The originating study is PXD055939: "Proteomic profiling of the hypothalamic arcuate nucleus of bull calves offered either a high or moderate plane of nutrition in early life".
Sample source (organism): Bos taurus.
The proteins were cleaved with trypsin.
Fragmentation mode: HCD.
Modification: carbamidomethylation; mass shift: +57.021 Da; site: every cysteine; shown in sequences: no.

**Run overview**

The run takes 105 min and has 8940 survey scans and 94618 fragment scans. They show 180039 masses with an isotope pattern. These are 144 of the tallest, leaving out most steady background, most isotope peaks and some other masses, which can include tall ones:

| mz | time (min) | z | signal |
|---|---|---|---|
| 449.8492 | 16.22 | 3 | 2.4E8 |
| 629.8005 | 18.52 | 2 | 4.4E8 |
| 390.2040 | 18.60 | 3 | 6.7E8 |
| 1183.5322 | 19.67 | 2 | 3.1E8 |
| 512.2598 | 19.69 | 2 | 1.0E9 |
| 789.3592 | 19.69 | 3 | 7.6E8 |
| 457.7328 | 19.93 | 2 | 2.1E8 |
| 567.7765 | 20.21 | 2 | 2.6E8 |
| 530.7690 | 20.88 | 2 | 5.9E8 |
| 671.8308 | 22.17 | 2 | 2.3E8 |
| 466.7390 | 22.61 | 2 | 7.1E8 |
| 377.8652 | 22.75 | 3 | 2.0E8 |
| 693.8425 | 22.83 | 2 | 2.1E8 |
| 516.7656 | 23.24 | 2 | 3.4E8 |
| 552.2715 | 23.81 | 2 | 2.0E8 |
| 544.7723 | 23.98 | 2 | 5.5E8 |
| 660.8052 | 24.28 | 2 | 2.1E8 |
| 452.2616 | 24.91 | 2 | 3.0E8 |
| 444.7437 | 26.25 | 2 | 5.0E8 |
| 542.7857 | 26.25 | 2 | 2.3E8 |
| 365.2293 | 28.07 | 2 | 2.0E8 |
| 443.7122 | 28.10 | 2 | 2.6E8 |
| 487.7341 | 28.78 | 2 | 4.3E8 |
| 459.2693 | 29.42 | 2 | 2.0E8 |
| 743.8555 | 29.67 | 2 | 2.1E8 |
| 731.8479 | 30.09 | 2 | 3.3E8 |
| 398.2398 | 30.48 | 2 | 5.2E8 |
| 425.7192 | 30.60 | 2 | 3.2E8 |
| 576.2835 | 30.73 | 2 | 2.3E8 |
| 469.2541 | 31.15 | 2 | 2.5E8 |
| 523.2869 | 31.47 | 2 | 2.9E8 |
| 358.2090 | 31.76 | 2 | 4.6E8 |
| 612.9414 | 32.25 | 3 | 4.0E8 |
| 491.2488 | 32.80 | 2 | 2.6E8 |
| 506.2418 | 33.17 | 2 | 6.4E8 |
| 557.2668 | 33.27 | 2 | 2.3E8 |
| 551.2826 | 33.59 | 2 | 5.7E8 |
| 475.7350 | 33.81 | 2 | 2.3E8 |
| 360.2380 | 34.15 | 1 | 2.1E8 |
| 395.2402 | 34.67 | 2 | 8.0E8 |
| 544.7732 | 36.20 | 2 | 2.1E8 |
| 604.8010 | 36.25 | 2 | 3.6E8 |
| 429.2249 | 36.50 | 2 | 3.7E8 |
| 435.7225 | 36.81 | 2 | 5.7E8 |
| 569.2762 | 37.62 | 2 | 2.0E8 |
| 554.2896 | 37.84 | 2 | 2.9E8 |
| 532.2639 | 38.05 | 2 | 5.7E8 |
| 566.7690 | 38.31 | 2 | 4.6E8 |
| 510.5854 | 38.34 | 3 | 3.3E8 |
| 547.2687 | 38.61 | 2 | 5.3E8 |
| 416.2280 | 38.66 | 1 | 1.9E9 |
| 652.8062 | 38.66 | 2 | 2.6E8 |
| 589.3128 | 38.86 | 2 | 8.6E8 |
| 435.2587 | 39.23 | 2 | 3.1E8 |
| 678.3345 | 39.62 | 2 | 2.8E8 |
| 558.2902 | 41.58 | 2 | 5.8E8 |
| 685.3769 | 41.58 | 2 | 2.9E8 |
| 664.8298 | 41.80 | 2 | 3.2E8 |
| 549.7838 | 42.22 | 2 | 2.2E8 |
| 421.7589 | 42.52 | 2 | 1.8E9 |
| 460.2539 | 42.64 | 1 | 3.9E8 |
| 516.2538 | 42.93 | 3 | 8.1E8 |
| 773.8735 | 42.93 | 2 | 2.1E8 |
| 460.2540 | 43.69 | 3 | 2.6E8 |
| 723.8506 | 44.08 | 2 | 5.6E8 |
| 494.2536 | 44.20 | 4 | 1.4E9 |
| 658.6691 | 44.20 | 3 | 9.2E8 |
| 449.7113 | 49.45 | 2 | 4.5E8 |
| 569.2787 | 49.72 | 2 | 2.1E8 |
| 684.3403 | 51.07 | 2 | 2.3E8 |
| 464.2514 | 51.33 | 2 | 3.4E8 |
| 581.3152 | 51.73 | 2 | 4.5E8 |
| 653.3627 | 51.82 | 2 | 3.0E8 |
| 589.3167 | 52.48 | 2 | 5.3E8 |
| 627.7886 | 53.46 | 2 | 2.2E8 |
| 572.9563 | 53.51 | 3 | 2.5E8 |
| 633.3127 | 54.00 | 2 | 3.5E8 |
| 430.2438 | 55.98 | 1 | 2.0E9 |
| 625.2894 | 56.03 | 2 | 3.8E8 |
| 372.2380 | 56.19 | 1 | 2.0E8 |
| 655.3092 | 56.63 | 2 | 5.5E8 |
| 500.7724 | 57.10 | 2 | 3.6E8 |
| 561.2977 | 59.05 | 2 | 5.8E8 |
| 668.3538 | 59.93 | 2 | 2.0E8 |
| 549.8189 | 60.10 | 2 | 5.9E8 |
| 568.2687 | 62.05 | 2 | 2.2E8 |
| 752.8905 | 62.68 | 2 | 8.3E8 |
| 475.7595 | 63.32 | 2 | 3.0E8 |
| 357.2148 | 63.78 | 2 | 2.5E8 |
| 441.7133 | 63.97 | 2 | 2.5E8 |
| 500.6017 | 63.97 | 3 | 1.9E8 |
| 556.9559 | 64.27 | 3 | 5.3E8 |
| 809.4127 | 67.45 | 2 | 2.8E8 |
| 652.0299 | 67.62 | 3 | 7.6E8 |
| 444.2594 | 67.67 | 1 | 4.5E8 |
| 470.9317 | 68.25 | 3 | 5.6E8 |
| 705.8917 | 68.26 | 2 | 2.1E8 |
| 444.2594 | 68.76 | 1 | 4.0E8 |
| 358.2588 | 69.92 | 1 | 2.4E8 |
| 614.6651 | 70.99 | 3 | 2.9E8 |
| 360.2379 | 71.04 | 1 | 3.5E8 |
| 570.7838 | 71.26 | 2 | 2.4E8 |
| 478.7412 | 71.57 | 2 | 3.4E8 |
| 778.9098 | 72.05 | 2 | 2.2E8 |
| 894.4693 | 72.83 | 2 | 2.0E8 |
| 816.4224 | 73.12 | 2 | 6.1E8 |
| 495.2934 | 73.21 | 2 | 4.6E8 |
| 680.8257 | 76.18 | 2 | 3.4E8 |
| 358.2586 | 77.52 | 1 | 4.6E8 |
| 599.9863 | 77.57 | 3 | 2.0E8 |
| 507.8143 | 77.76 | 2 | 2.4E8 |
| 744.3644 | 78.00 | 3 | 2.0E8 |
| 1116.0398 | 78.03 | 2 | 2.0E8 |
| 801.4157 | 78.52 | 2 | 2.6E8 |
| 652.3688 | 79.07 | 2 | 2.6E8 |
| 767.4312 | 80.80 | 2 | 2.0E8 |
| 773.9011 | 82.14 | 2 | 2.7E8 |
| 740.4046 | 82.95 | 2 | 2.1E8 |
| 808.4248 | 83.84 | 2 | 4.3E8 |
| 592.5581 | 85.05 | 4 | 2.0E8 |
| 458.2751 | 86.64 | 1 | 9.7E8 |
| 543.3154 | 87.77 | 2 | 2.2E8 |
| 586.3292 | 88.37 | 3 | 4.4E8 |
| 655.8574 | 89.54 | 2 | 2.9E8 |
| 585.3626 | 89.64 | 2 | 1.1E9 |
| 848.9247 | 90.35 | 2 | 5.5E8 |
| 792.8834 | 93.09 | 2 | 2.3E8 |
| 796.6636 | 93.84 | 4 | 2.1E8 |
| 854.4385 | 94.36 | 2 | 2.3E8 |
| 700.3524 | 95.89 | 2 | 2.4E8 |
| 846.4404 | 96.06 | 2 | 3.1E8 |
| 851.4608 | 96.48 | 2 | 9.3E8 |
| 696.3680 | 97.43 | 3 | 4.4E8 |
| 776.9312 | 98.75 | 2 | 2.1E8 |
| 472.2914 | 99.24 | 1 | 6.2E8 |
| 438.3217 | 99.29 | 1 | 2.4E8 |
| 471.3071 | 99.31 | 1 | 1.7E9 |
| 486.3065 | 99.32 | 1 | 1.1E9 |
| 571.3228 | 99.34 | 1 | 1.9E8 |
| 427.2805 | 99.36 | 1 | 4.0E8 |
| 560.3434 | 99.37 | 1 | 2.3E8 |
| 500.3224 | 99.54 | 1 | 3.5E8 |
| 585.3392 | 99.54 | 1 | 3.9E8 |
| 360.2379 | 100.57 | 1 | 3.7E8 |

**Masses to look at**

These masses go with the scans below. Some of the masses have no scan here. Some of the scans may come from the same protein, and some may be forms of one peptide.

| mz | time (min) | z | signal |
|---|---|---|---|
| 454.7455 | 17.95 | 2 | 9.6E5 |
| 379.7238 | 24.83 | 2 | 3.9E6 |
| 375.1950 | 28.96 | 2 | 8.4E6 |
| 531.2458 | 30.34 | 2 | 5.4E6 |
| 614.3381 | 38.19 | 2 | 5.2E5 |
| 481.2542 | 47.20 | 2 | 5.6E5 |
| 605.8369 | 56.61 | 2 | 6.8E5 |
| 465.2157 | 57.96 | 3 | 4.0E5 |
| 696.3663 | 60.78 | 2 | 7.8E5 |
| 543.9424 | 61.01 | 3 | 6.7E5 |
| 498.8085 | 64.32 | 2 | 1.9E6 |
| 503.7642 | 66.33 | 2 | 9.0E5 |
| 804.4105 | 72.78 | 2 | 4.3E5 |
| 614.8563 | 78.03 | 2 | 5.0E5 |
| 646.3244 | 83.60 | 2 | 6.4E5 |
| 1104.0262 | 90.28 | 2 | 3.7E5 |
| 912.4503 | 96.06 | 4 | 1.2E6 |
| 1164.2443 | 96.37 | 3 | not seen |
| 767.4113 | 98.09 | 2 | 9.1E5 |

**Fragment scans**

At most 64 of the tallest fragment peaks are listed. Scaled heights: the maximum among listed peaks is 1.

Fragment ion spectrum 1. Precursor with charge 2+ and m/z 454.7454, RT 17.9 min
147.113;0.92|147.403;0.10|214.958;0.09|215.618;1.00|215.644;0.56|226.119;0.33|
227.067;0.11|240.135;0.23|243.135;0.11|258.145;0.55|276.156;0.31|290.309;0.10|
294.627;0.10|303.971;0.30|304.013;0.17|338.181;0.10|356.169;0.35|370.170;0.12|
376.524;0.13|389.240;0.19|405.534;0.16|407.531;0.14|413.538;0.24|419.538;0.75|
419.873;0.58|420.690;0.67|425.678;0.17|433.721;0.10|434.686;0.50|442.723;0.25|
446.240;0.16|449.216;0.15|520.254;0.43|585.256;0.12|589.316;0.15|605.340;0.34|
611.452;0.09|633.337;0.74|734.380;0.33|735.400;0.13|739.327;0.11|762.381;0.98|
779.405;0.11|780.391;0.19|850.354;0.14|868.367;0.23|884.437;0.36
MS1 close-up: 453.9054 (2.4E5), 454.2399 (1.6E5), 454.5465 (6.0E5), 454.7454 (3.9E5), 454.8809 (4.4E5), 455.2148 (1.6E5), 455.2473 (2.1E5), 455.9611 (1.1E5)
Sequence: YREALEK (prob. 0.98)
Matched peaks: 147.11 [y1]; 276.16 [y2]; 389.24 [y3]; 589.32 [y5]; 449.22 [b3]; 520.25 [b4]; 633.34 [b5]; 762.38 [b6]; 258.15 [y2-H2O]; 605.34 [a5]; 734.38 [a6]

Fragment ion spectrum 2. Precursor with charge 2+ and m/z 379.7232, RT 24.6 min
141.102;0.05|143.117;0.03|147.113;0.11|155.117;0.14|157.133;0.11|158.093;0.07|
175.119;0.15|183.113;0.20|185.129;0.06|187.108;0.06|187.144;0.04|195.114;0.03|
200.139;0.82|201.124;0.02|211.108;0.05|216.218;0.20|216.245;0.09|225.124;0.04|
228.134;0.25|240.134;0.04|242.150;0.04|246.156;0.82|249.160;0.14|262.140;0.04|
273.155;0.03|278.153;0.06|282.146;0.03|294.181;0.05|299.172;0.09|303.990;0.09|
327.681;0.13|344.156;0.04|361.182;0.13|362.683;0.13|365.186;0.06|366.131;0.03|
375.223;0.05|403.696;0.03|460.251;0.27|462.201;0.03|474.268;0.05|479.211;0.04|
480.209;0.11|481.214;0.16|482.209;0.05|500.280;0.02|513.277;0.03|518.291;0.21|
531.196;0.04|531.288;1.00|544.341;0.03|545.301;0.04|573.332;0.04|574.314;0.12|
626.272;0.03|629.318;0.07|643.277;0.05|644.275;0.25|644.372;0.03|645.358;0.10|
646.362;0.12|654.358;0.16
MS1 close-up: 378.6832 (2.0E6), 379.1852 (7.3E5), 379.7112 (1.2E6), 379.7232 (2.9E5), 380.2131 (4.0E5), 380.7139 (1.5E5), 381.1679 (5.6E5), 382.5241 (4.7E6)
Sequence: LAAQLDK (prob. 0.70)
Matched peaks: 147.11 [y1]; 262.14 [y2]; 375.22 [y3]; 574.31 [y5]; 645.36 [y6]; 185.13 [b2]; 157.13 [a2]

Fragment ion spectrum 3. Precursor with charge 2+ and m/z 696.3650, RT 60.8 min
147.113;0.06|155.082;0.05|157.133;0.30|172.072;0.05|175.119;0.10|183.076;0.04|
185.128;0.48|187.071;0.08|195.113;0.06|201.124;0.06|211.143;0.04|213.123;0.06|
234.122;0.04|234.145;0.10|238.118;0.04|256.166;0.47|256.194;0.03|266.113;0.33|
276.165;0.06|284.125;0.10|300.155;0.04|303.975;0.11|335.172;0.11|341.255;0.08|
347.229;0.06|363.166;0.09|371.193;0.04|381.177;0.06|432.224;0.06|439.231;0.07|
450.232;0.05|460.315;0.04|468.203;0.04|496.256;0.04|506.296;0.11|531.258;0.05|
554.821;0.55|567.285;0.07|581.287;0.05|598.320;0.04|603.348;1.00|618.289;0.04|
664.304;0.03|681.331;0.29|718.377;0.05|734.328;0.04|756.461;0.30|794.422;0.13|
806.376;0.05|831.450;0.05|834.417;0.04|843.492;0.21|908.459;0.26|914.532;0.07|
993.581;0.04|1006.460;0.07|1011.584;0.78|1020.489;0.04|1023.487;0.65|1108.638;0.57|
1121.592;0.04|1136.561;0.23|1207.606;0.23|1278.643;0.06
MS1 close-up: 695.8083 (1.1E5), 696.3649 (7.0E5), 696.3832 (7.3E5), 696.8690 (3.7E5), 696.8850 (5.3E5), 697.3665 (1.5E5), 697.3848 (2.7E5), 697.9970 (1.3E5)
Sequence: IAAIDNLNQYTR (prob. 0.99)
Matched peaks: 175.12 [y1]; 276.17 [y2]; 439.23 [y3]; 567.29 [y4]; 681.33 [y5]; 794.42 [y6]; 908.46 [y7]; 1023.49 [y8]; 1136.56 [y9]; 1207.61 [y10]; 1278.64 [y11]; 185.13 [b2]; 256.17 [b3]; 598.32 [b6]; 664.30 [y5-NH3]; 1006.46 [y8-NH3]; 581.29 [b6-NH3]; 157.13 [a2]; 300.16 [int. AID]; 371.19 [int. AAID]

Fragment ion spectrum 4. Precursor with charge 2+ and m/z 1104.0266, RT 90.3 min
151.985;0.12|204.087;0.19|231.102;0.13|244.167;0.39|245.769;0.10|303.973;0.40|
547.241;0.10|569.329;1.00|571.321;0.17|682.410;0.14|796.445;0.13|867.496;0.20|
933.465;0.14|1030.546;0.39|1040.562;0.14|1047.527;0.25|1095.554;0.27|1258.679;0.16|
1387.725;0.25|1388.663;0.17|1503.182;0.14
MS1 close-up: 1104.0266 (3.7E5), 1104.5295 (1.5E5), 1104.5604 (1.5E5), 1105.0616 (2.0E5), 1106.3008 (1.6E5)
Sequence: EETSGESVEDIYANIPDLPK at M+1 (prob. 0.90)
Matched peaks: 244.17 [y2]; 569.33 [y5]; 682.41 [y6]; 796.45 [y7]; 867.50 [y8]; 1030.55 [y9]; 1258.68 [y11]; 1387.73 [y12]

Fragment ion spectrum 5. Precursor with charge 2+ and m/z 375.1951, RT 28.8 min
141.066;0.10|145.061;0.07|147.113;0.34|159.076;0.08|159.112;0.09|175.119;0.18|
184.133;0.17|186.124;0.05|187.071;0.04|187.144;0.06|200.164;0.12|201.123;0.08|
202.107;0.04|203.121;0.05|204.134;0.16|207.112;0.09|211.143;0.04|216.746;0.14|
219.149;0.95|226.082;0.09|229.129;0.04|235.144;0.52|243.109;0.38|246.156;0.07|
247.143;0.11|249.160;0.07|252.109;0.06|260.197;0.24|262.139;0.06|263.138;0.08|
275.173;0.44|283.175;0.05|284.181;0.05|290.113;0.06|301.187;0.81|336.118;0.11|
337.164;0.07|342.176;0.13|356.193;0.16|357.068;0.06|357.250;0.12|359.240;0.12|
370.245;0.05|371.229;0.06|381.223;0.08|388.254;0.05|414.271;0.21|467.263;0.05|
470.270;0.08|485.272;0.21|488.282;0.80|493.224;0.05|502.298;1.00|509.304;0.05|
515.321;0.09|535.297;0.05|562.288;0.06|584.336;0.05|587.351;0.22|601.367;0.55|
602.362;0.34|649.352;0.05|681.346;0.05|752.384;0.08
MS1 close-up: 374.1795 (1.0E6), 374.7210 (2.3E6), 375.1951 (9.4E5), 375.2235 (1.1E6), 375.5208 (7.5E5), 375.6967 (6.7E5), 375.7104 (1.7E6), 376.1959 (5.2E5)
Sequence: DGYIPGK (prob. 0.98)
Matched peaks: 147.11 [y1]; 204.13 [y2]; 301.19 [y3]; 414.27 [y4]; 336.12 [b3]; 186.12 [y2-H2O]; 283.18 [y3-H2O]; 145.06 [a2]

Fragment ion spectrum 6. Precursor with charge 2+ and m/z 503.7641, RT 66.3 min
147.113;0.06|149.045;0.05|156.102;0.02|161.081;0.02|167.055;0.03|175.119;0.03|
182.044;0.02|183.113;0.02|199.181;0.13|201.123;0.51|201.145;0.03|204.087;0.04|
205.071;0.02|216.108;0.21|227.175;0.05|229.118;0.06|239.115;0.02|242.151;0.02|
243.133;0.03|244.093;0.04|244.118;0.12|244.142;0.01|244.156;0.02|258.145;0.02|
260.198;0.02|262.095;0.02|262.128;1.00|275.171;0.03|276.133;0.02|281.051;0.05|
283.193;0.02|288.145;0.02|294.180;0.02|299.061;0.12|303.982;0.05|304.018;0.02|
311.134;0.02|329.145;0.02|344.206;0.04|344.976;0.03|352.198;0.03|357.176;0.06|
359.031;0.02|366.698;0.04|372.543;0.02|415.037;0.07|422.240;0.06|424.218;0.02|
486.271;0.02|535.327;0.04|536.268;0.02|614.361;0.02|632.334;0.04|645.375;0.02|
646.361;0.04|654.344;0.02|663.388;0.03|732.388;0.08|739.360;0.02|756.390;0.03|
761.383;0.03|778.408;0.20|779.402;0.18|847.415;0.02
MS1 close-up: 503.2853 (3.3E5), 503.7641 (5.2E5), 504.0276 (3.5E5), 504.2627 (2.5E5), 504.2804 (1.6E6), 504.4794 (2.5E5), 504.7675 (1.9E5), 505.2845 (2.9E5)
Sequence: DIDQLFQK (prob. 0.99)
Matched peaks: 147.11 [y1]; 275.17 [y2]; 422.24 [y3]; 535.33 [y4]; 663.39 [y5]; 778.41 [y6]; 229.12 [b2]; 258.15 [y2-NH3]; 646.36 [y5-NH3]; 761.38 [y6-NH3]; 201.12 [a2]; 357.18 [int. IDQ]

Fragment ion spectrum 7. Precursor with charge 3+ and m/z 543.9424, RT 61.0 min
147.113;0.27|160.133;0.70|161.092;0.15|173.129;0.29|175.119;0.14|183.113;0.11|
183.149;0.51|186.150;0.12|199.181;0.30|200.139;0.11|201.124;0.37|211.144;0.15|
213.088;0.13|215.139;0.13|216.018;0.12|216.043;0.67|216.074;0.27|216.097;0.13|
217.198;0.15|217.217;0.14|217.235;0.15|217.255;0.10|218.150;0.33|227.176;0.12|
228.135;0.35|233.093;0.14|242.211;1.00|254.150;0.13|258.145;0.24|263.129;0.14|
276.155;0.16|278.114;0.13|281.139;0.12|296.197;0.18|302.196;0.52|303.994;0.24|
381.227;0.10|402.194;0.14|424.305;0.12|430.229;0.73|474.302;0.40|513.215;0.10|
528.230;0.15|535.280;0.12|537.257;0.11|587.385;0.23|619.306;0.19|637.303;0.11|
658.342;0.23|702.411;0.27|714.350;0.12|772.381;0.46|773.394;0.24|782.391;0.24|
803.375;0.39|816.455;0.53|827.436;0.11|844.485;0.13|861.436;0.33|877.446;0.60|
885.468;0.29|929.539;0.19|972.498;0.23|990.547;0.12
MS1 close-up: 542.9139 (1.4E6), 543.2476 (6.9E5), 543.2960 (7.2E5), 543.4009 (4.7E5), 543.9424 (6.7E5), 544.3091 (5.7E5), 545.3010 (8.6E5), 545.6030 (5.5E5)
Sequence: YNIVHSLPSDLDEK (prob. 0.90)
Matched peaks: 147.11 [y1]; 276.16 [y2]; 803.38 [y7]; 402.19 [y7 2+]; 278.11 [b2]; 714.35 [b6]; 827.44 [b7]; 258.15 [y2-H2O]
Looks chimeric with: LSLNIDPDAK, 2+, precursor 543.30. Ions: 201.12 [b2]; 218.15 [y2]; 430.23 [y4]; 658.34 [y6]; 772.38 [y7]; 885.47 [y8]; 972.50 [y9]

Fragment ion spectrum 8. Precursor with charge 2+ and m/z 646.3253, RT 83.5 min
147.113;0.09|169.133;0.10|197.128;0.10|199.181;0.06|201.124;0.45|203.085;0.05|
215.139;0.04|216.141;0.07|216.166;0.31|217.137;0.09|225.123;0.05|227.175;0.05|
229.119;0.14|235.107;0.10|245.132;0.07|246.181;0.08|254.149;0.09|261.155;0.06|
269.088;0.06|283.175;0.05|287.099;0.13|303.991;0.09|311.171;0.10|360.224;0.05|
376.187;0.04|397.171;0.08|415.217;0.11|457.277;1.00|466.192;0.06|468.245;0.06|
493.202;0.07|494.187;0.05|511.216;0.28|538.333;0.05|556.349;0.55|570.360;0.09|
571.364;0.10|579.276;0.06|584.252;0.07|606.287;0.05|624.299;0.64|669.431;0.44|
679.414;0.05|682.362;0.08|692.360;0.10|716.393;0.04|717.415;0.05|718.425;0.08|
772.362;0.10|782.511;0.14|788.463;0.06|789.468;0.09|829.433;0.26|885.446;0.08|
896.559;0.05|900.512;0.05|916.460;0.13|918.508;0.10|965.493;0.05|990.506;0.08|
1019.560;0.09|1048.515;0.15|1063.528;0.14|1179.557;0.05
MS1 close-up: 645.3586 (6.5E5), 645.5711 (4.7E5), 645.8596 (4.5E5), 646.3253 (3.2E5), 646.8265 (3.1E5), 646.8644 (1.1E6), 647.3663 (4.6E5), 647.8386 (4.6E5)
Sequence: DIFSPLEEDVK (prob. 0.99)
Matched peaks: 147.11 [y1]; 246.18 [y2]; 829.43 [y7]; 415.22 [y7 2+]; 916.46 [y8]; 1063.53 [y9]; 229.12 [b2]; 376.19 [b3]; 201.12 [a2]

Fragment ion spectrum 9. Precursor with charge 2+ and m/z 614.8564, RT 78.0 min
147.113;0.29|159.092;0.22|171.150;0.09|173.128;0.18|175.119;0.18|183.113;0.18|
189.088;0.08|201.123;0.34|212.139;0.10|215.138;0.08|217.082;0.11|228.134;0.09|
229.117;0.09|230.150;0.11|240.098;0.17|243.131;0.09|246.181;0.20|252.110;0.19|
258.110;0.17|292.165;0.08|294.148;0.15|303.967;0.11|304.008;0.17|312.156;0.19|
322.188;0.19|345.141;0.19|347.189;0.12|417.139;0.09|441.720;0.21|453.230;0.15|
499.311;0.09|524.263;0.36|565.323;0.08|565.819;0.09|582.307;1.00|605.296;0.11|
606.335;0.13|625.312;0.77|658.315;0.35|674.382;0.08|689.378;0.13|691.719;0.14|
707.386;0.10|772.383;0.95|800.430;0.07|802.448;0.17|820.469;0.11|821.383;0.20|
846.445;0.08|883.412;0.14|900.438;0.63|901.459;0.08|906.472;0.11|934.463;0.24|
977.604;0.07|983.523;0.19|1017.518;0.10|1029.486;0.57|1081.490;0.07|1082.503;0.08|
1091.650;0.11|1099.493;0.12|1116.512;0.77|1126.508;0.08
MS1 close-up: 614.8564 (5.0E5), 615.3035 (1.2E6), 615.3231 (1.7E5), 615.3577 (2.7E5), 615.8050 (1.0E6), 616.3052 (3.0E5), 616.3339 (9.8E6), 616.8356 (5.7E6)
Sequence: HNLLQTLYKV (prob. 0.90)
Matched peaks: 246.18 [y2]; 977.60 [y8]; 1091.65 [y9]; 252.11 [b2]; 606.34 [b5]; 707.39 [b6]; 820.47 [b7]; 983.52 [b8]; 347.19 [b3-H2O]; 689.38 [b6-H2O]; 802.45 [b7-H2O]

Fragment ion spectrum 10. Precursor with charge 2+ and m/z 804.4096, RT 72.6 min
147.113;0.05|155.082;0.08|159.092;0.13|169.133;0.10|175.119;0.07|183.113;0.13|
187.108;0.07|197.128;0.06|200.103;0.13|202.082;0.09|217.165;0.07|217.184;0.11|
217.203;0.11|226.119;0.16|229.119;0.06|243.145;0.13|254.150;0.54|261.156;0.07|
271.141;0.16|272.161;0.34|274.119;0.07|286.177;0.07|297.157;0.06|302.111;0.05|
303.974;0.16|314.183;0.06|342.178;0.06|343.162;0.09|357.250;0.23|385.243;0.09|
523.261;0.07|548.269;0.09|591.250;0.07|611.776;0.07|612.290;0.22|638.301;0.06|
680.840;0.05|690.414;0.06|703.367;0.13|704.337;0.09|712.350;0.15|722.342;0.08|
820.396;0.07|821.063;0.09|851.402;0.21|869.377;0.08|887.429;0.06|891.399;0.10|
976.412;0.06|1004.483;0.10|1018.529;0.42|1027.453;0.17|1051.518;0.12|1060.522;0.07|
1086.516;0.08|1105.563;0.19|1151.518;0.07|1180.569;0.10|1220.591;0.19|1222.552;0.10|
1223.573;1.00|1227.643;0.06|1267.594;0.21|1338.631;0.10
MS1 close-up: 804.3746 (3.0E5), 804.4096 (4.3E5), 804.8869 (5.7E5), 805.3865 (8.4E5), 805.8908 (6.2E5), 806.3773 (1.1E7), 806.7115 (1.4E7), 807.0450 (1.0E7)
Sequence: LSAIPVSAFCNAETK (prob. 0.90)
Matched peaks: 147.11 [y1]; 869.38 [y7]; 1027.45 [y9]; 1223.57 [y11]; 612.29 [y11 2+]; 272.16 [b3]; 385.24 [b4]; 183.11 [b2-H2O]; 254.15 [b3-H2O]; 357.25 [a4]
Looks chimeric with: AGAAASESLFISNHAY, 2+, precursor 804.89. Ions: 200.10 [b3]; 271.14 [b4]; 342.18 [b5]; 591.25 [y5]; 704.34 [y6]; 851.40 [y7]; 1051.52 [y9]; 1180.57 [y10]; 1267.59 [y11]; 1338.63 [y12]

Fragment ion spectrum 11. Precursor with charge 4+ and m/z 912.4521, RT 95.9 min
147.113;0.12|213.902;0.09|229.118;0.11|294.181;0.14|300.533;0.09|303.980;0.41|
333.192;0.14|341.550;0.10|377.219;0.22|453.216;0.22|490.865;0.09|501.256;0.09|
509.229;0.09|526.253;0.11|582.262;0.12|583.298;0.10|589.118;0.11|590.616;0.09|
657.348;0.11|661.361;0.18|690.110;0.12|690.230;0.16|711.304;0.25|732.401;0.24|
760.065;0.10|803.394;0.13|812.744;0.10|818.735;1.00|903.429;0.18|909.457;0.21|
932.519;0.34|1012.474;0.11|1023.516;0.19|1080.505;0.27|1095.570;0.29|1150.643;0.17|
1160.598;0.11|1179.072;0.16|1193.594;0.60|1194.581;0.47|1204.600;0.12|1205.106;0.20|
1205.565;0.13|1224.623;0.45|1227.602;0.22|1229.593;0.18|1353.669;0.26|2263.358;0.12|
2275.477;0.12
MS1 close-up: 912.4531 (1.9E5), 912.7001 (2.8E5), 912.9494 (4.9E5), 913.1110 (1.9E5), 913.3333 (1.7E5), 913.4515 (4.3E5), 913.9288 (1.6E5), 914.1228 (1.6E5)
Sequence: LN(deam)GSEVGHWVLPPAQDQPLVEANHLLHESDTDK (prob. 0.60)
Matched peaks: 147.11 [y1]; 1194.58 [y10]; 909.46 [y16 2+]; 1179.07 [y21 2+]; 1227.60 [y22 2+]; 818.74 [y22 3+]; 229.12 [b2]; 1080.51 [b10]; 1193.59 [b11]

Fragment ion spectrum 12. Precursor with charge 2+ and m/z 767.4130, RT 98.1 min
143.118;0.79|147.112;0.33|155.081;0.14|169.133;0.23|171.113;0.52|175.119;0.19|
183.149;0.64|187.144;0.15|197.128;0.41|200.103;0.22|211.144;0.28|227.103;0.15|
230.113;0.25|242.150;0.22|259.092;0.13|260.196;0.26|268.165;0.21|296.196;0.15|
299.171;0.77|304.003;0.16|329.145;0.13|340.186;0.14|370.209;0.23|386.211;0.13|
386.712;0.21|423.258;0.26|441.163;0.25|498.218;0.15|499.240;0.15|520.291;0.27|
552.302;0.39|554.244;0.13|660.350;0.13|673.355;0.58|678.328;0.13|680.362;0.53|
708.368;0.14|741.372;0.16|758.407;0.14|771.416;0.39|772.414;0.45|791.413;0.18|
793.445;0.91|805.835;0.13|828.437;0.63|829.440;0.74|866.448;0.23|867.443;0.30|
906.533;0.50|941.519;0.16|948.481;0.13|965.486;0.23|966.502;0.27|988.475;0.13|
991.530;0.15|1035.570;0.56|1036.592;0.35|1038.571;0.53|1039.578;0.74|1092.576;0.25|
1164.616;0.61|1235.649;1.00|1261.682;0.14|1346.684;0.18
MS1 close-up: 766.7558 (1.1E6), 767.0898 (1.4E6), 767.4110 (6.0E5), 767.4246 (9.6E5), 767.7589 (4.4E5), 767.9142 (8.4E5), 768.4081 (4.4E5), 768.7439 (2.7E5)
Sequence: GIQAEEILQEYLK (prob. 0.99)
Matched peaks: 147.11 [y1]; 260.20 [y2]; 423.26 [y3]; 552.30 [y4]; 680.36 [y5]; 793.45 [y6]; 906.53 [y7]; 1035.57 [y8]; 1164.62 [y9]; 1235.65 [y10]; 171.11 [b2]; 299.17 [b3]; 370.21 [b4]; 741.37 [b7]; 1346.68 [y11-NH3]; 673.36 [y11-H2O 2+]; 965.49 [b9-NH3]; 143.12 [a2]; 758.41 [parent-H2O 2+]; 200.10 [int. QA]; 242.15 [int. IQ]; 259.09 [int. EE]; 329.15 [int. QAE]

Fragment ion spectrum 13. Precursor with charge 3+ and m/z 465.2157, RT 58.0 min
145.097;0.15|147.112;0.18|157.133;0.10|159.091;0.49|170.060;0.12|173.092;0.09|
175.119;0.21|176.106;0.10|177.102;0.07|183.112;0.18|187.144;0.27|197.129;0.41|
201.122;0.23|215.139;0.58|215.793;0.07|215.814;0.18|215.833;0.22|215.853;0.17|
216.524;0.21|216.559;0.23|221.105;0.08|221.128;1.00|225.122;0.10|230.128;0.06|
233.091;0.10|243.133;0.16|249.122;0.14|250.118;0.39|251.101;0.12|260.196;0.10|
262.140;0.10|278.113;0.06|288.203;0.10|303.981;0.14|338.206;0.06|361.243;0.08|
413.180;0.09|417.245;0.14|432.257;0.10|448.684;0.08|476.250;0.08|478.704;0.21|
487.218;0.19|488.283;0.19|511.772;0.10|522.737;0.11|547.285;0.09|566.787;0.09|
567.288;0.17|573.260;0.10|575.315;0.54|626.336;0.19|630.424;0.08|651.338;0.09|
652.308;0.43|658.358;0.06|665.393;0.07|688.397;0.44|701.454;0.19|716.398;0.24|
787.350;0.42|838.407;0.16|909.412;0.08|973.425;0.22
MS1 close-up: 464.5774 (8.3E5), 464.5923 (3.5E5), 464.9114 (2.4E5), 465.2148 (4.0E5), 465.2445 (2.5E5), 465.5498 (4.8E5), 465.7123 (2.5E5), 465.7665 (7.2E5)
Sequence: TFTAWCN(deam)SHLR (prob. 0.95)
Matched peaks: 175.12 [y1]; 288.20 [y2]; 787.35 [y6]; 973.43 [y7]; 487.22 [y7 2+]; 522.74 [y8 2+]; 573.26 [y9 2+]; 249.12 [b2]; 478.70 [y7-NH3 2+]; 221.13 [a2]; 159.09 [imm. W]

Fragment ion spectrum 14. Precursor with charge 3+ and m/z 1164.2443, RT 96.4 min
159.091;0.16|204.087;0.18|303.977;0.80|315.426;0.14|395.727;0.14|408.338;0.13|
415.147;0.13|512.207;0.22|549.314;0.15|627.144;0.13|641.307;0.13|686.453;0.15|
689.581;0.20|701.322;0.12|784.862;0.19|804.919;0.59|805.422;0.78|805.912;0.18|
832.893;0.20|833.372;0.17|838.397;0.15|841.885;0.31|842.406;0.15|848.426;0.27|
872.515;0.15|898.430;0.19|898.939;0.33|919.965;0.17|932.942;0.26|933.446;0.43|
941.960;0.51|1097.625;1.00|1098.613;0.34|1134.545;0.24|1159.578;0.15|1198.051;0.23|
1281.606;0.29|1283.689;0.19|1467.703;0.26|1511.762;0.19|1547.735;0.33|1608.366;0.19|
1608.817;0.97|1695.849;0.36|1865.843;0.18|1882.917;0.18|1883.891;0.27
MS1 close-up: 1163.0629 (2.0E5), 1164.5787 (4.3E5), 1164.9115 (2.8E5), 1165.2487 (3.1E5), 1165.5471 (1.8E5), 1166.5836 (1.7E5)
Sequence: FNGGGHINHSIFWTNLSPNGGGEPQGELLEAIK (prob. 0.90)
Matched peaks: 686.45 [y6]; 872.52 [y8]; 1097.63 [y10]; 549.31 [y10 2+]; 1283.69 [y12]; 1511.76 [y15]; 1608.82 [y16]; 804.92 [y16 2+]; 1695.85 [y17]; 848.43 [y17 2+]; 1134.55 [b11]; 1281.61 [b12]; 641.31 [b12 2+]; 1467.70 [b13]; 784.86 [b14 2+]; 841.89 [b15 2+]; 898.43 [b16 2+]; 1882.92 [b17]; 941.96 [b17 2+]; 832.89 [b15-H2O 2+]; 833.37 [b15-NH3 2+]; 1865.84 [b17-NH3]; 932.94 [b17-H2O 2+]; 933.45 [b17-NH3 2+]; 512.21 [int. PNGGGE]; 159.09 [imm. W]; 805.42 [y16 2+ iso1]; 898.94 [b16 2+ iso1]

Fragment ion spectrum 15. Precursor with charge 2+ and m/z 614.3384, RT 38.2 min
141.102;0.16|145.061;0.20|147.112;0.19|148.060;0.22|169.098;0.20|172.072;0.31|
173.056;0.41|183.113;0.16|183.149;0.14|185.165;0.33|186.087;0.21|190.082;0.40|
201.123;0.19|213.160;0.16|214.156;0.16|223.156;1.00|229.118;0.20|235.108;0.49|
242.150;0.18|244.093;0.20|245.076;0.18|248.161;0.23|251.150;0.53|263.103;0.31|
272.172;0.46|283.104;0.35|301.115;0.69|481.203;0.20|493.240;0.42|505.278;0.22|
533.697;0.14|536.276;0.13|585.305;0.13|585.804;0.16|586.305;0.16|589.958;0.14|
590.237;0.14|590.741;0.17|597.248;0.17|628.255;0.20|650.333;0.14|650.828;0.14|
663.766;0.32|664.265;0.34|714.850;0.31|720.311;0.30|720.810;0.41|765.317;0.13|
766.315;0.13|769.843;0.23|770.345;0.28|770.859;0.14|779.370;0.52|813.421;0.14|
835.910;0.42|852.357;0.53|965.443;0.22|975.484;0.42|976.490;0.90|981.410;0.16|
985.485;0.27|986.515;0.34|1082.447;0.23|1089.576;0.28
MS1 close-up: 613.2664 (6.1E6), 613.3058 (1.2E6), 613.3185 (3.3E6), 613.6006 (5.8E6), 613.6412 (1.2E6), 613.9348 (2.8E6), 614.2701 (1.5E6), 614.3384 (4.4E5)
Sequence: LQNEIQNLQK (prob. 0.60)
Matched peaks: 147.11 [y1]; 986.52 [y8]; 242.15 [b2]; 214.16 [a2]

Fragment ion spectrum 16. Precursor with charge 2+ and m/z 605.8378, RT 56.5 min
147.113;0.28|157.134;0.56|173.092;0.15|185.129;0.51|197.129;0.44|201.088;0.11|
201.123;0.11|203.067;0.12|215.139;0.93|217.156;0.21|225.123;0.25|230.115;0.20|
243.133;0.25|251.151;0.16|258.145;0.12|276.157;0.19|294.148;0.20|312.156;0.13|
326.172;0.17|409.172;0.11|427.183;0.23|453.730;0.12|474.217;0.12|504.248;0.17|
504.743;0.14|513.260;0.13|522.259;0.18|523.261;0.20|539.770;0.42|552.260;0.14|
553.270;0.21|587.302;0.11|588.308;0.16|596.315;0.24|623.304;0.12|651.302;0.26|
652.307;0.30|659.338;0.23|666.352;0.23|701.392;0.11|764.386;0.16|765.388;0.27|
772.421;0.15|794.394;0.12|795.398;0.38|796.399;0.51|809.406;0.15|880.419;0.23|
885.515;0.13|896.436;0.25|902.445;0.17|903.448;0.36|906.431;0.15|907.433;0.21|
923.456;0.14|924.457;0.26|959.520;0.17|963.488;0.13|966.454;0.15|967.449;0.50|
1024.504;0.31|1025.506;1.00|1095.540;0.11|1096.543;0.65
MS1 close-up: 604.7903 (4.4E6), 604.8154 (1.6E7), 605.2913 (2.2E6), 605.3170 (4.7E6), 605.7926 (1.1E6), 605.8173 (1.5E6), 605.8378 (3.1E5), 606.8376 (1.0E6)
Sequence: DPIILPEASQK (prob. 0.90)
Matched peaks: 147.11 [y1]; 659.34 [y6]; 772.42 [y7]; 885.52 [y8]; 326.17 [b3]; 258.15 [y2-NH3]
Looks chimeric with: EALSSVEAFEK, 2+, precursor 605.30. Ions: 201.09 [b2]; 276.16 [y2]; 587.30 [b6]; 623.30 [y5]; 809.41 [y7]; 896.44 [y8]

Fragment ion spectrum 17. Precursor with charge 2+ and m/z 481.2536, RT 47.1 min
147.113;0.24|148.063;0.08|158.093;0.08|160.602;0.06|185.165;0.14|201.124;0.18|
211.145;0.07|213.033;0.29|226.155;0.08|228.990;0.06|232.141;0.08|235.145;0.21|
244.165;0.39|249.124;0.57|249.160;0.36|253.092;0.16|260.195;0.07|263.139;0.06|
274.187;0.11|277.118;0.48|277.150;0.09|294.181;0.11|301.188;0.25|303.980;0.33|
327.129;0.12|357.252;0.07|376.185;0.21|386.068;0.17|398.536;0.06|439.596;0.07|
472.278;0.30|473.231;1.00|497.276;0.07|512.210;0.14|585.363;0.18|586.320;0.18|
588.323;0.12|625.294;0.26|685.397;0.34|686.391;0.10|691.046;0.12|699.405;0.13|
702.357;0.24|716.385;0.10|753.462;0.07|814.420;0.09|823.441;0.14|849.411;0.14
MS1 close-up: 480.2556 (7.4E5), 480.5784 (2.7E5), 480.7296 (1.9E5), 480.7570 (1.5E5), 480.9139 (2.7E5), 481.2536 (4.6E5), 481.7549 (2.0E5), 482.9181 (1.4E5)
Sequence: FEVIPNDK (prob. 0.99)
Matched peaks: 147.11 [y1]; 473.23 [y4]; 685.40 [y6]; 814.42 [y7]; 277.12 [b2]; 376.19 [b3]; 586.32 [b5]; 249.12 [a2]; 327.13 [int. PND]

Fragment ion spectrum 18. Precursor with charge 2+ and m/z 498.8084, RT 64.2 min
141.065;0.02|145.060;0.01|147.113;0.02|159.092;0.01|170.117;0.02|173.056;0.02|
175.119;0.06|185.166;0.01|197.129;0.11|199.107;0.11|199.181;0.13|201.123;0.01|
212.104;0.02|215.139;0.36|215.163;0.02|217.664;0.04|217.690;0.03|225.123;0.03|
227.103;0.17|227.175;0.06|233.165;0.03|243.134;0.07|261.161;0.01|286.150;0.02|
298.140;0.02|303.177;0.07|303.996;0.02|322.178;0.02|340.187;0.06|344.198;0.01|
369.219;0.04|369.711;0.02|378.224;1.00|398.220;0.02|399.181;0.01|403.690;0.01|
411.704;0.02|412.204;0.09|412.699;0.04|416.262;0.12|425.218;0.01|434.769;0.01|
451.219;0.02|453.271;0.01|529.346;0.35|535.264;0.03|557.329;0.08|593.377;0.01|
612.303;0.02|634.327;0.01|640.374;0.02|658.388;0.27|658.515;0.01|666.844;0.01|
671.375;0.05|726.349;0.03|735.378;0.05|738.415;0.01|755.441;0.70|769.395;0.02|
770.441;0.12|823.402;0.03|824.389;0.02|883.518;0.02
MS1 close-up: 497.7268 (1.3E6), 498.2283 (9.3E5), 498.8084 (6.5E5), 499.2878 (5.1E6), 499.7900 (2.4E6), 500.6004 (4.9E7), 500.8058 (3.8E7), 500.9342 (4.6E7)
Sequence: LLVNPEALK (prob. 0.90)
Matched peaks: 147.11 [y1]; 557.33 [y5]; 671.38 [y6]; 770.44 [y7]; 883.52 [y8]; 227.18 [b2]; 199.18 [a2]
Looks chimeric with: ELPELLQR, 2+, precursor 499.29. Ions: 175.12 [y1]; 243.13 [b2]; 303.18 [y2]; 340.19 [b3]; 416.26 [y3]; 529.35 [y4]; 658.39 [y5]; 755.44 [y6]

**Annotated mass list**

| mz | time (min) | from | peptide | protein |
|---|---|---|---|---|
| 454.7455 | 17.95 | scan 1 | YREALEK | SOD2 |
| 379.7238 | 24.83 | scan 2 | LAAQLDK (uncertain) | Kynurenine aminotransferase 3 (A0AAF6YGX9), if the peptide is right |
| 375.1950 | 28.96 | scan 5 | DGYIPGK | CORO1C |
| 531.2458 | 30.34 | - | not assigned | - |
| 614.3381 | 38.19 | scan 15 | LQNEIQNLQK (uncertain) | Kynurenine aminotransferase 3 (A0AAF6YGX9), if the peptide is right |
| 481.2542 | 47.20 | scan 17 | FEVIPNDK | DGKB |
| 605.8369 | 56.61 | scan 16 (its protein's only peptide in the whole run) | DPIILPEASQK | PTPN12 (rests on one peptide) |
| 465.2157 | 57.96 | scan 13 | TFTAWCN(deam)SHLR | ACTN4 (or a close relative) |
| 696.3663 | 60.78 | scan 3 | IAAIDNLNQYTR | Kynurenine aminotransferase 3 (A0AAF6YGX9) |
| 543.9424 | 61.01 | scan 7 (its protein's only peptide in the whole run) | YNIVHSLPSDLDEK | PALMD (rests on one peptide) |
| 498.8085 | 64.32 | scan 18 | LLVNPEALK | Kynurenine aminotransferase 3 (A0AAF6YGX9) |
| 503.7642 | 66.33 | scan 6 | DIDQLFQK | Kynurenine aminotransferase 3 (A0AAF6YGX9) |
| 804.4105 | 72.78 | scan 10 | LSAIPVSAFCNAETK | Kynurenine aminotransferase 3 (A0AAF6YGX9) |
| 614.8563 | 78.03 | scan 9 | HNLLQTLYKV | RANGAP1 |
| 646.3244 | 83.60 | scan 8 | DIFSPLEEDVK | Kynurenine aminotransferase 3 (A0AAF6YGX9) |
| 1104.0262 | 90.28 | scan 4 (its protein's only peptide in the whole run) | EETSGESVEDIYANIPDLPK at M+1 | PALMD (rests on one peptide) |
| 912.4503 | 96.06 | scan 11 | LN(deam)GSEVGHWVLPPAQDQPLVEANHLLHESDTDK (uncertain) | RCN3, if the peptide is right |
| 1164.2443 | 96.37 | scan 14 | FNGGGHINHSIFWTNLSPNGGGEPQGELLEAIK | SOD2 |
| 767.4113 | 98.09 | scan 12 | GIQAEEILQEYLK | Kynurenine aminotransferase 3 (A0AAF6YGX9) |

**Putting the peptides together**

- Scans 1 and 14: 2 peptides of Superoxide dismutase [Mn], mitochondrial (SOD2, P41976). These scans cover residues 69-75 and 90-122 of its 222 residues.
- Scans 3, 6, 8, 10, 12 and 18: 6 peptides of Kynurenine aminotransferase 3 (A0AAF6YGX9). These scans cover residues 21-29, 373-380, 411-421, 452-464, 673-684 and 993-1007 of its 1040 residues. Scans 2 and 15 may belong here too.
- Scans 4 and 7: 2 peptides of Palmdelphin (PALMD, Q3MHH7). These scans cover residues 129-148 and 397-410 of its 550 residues.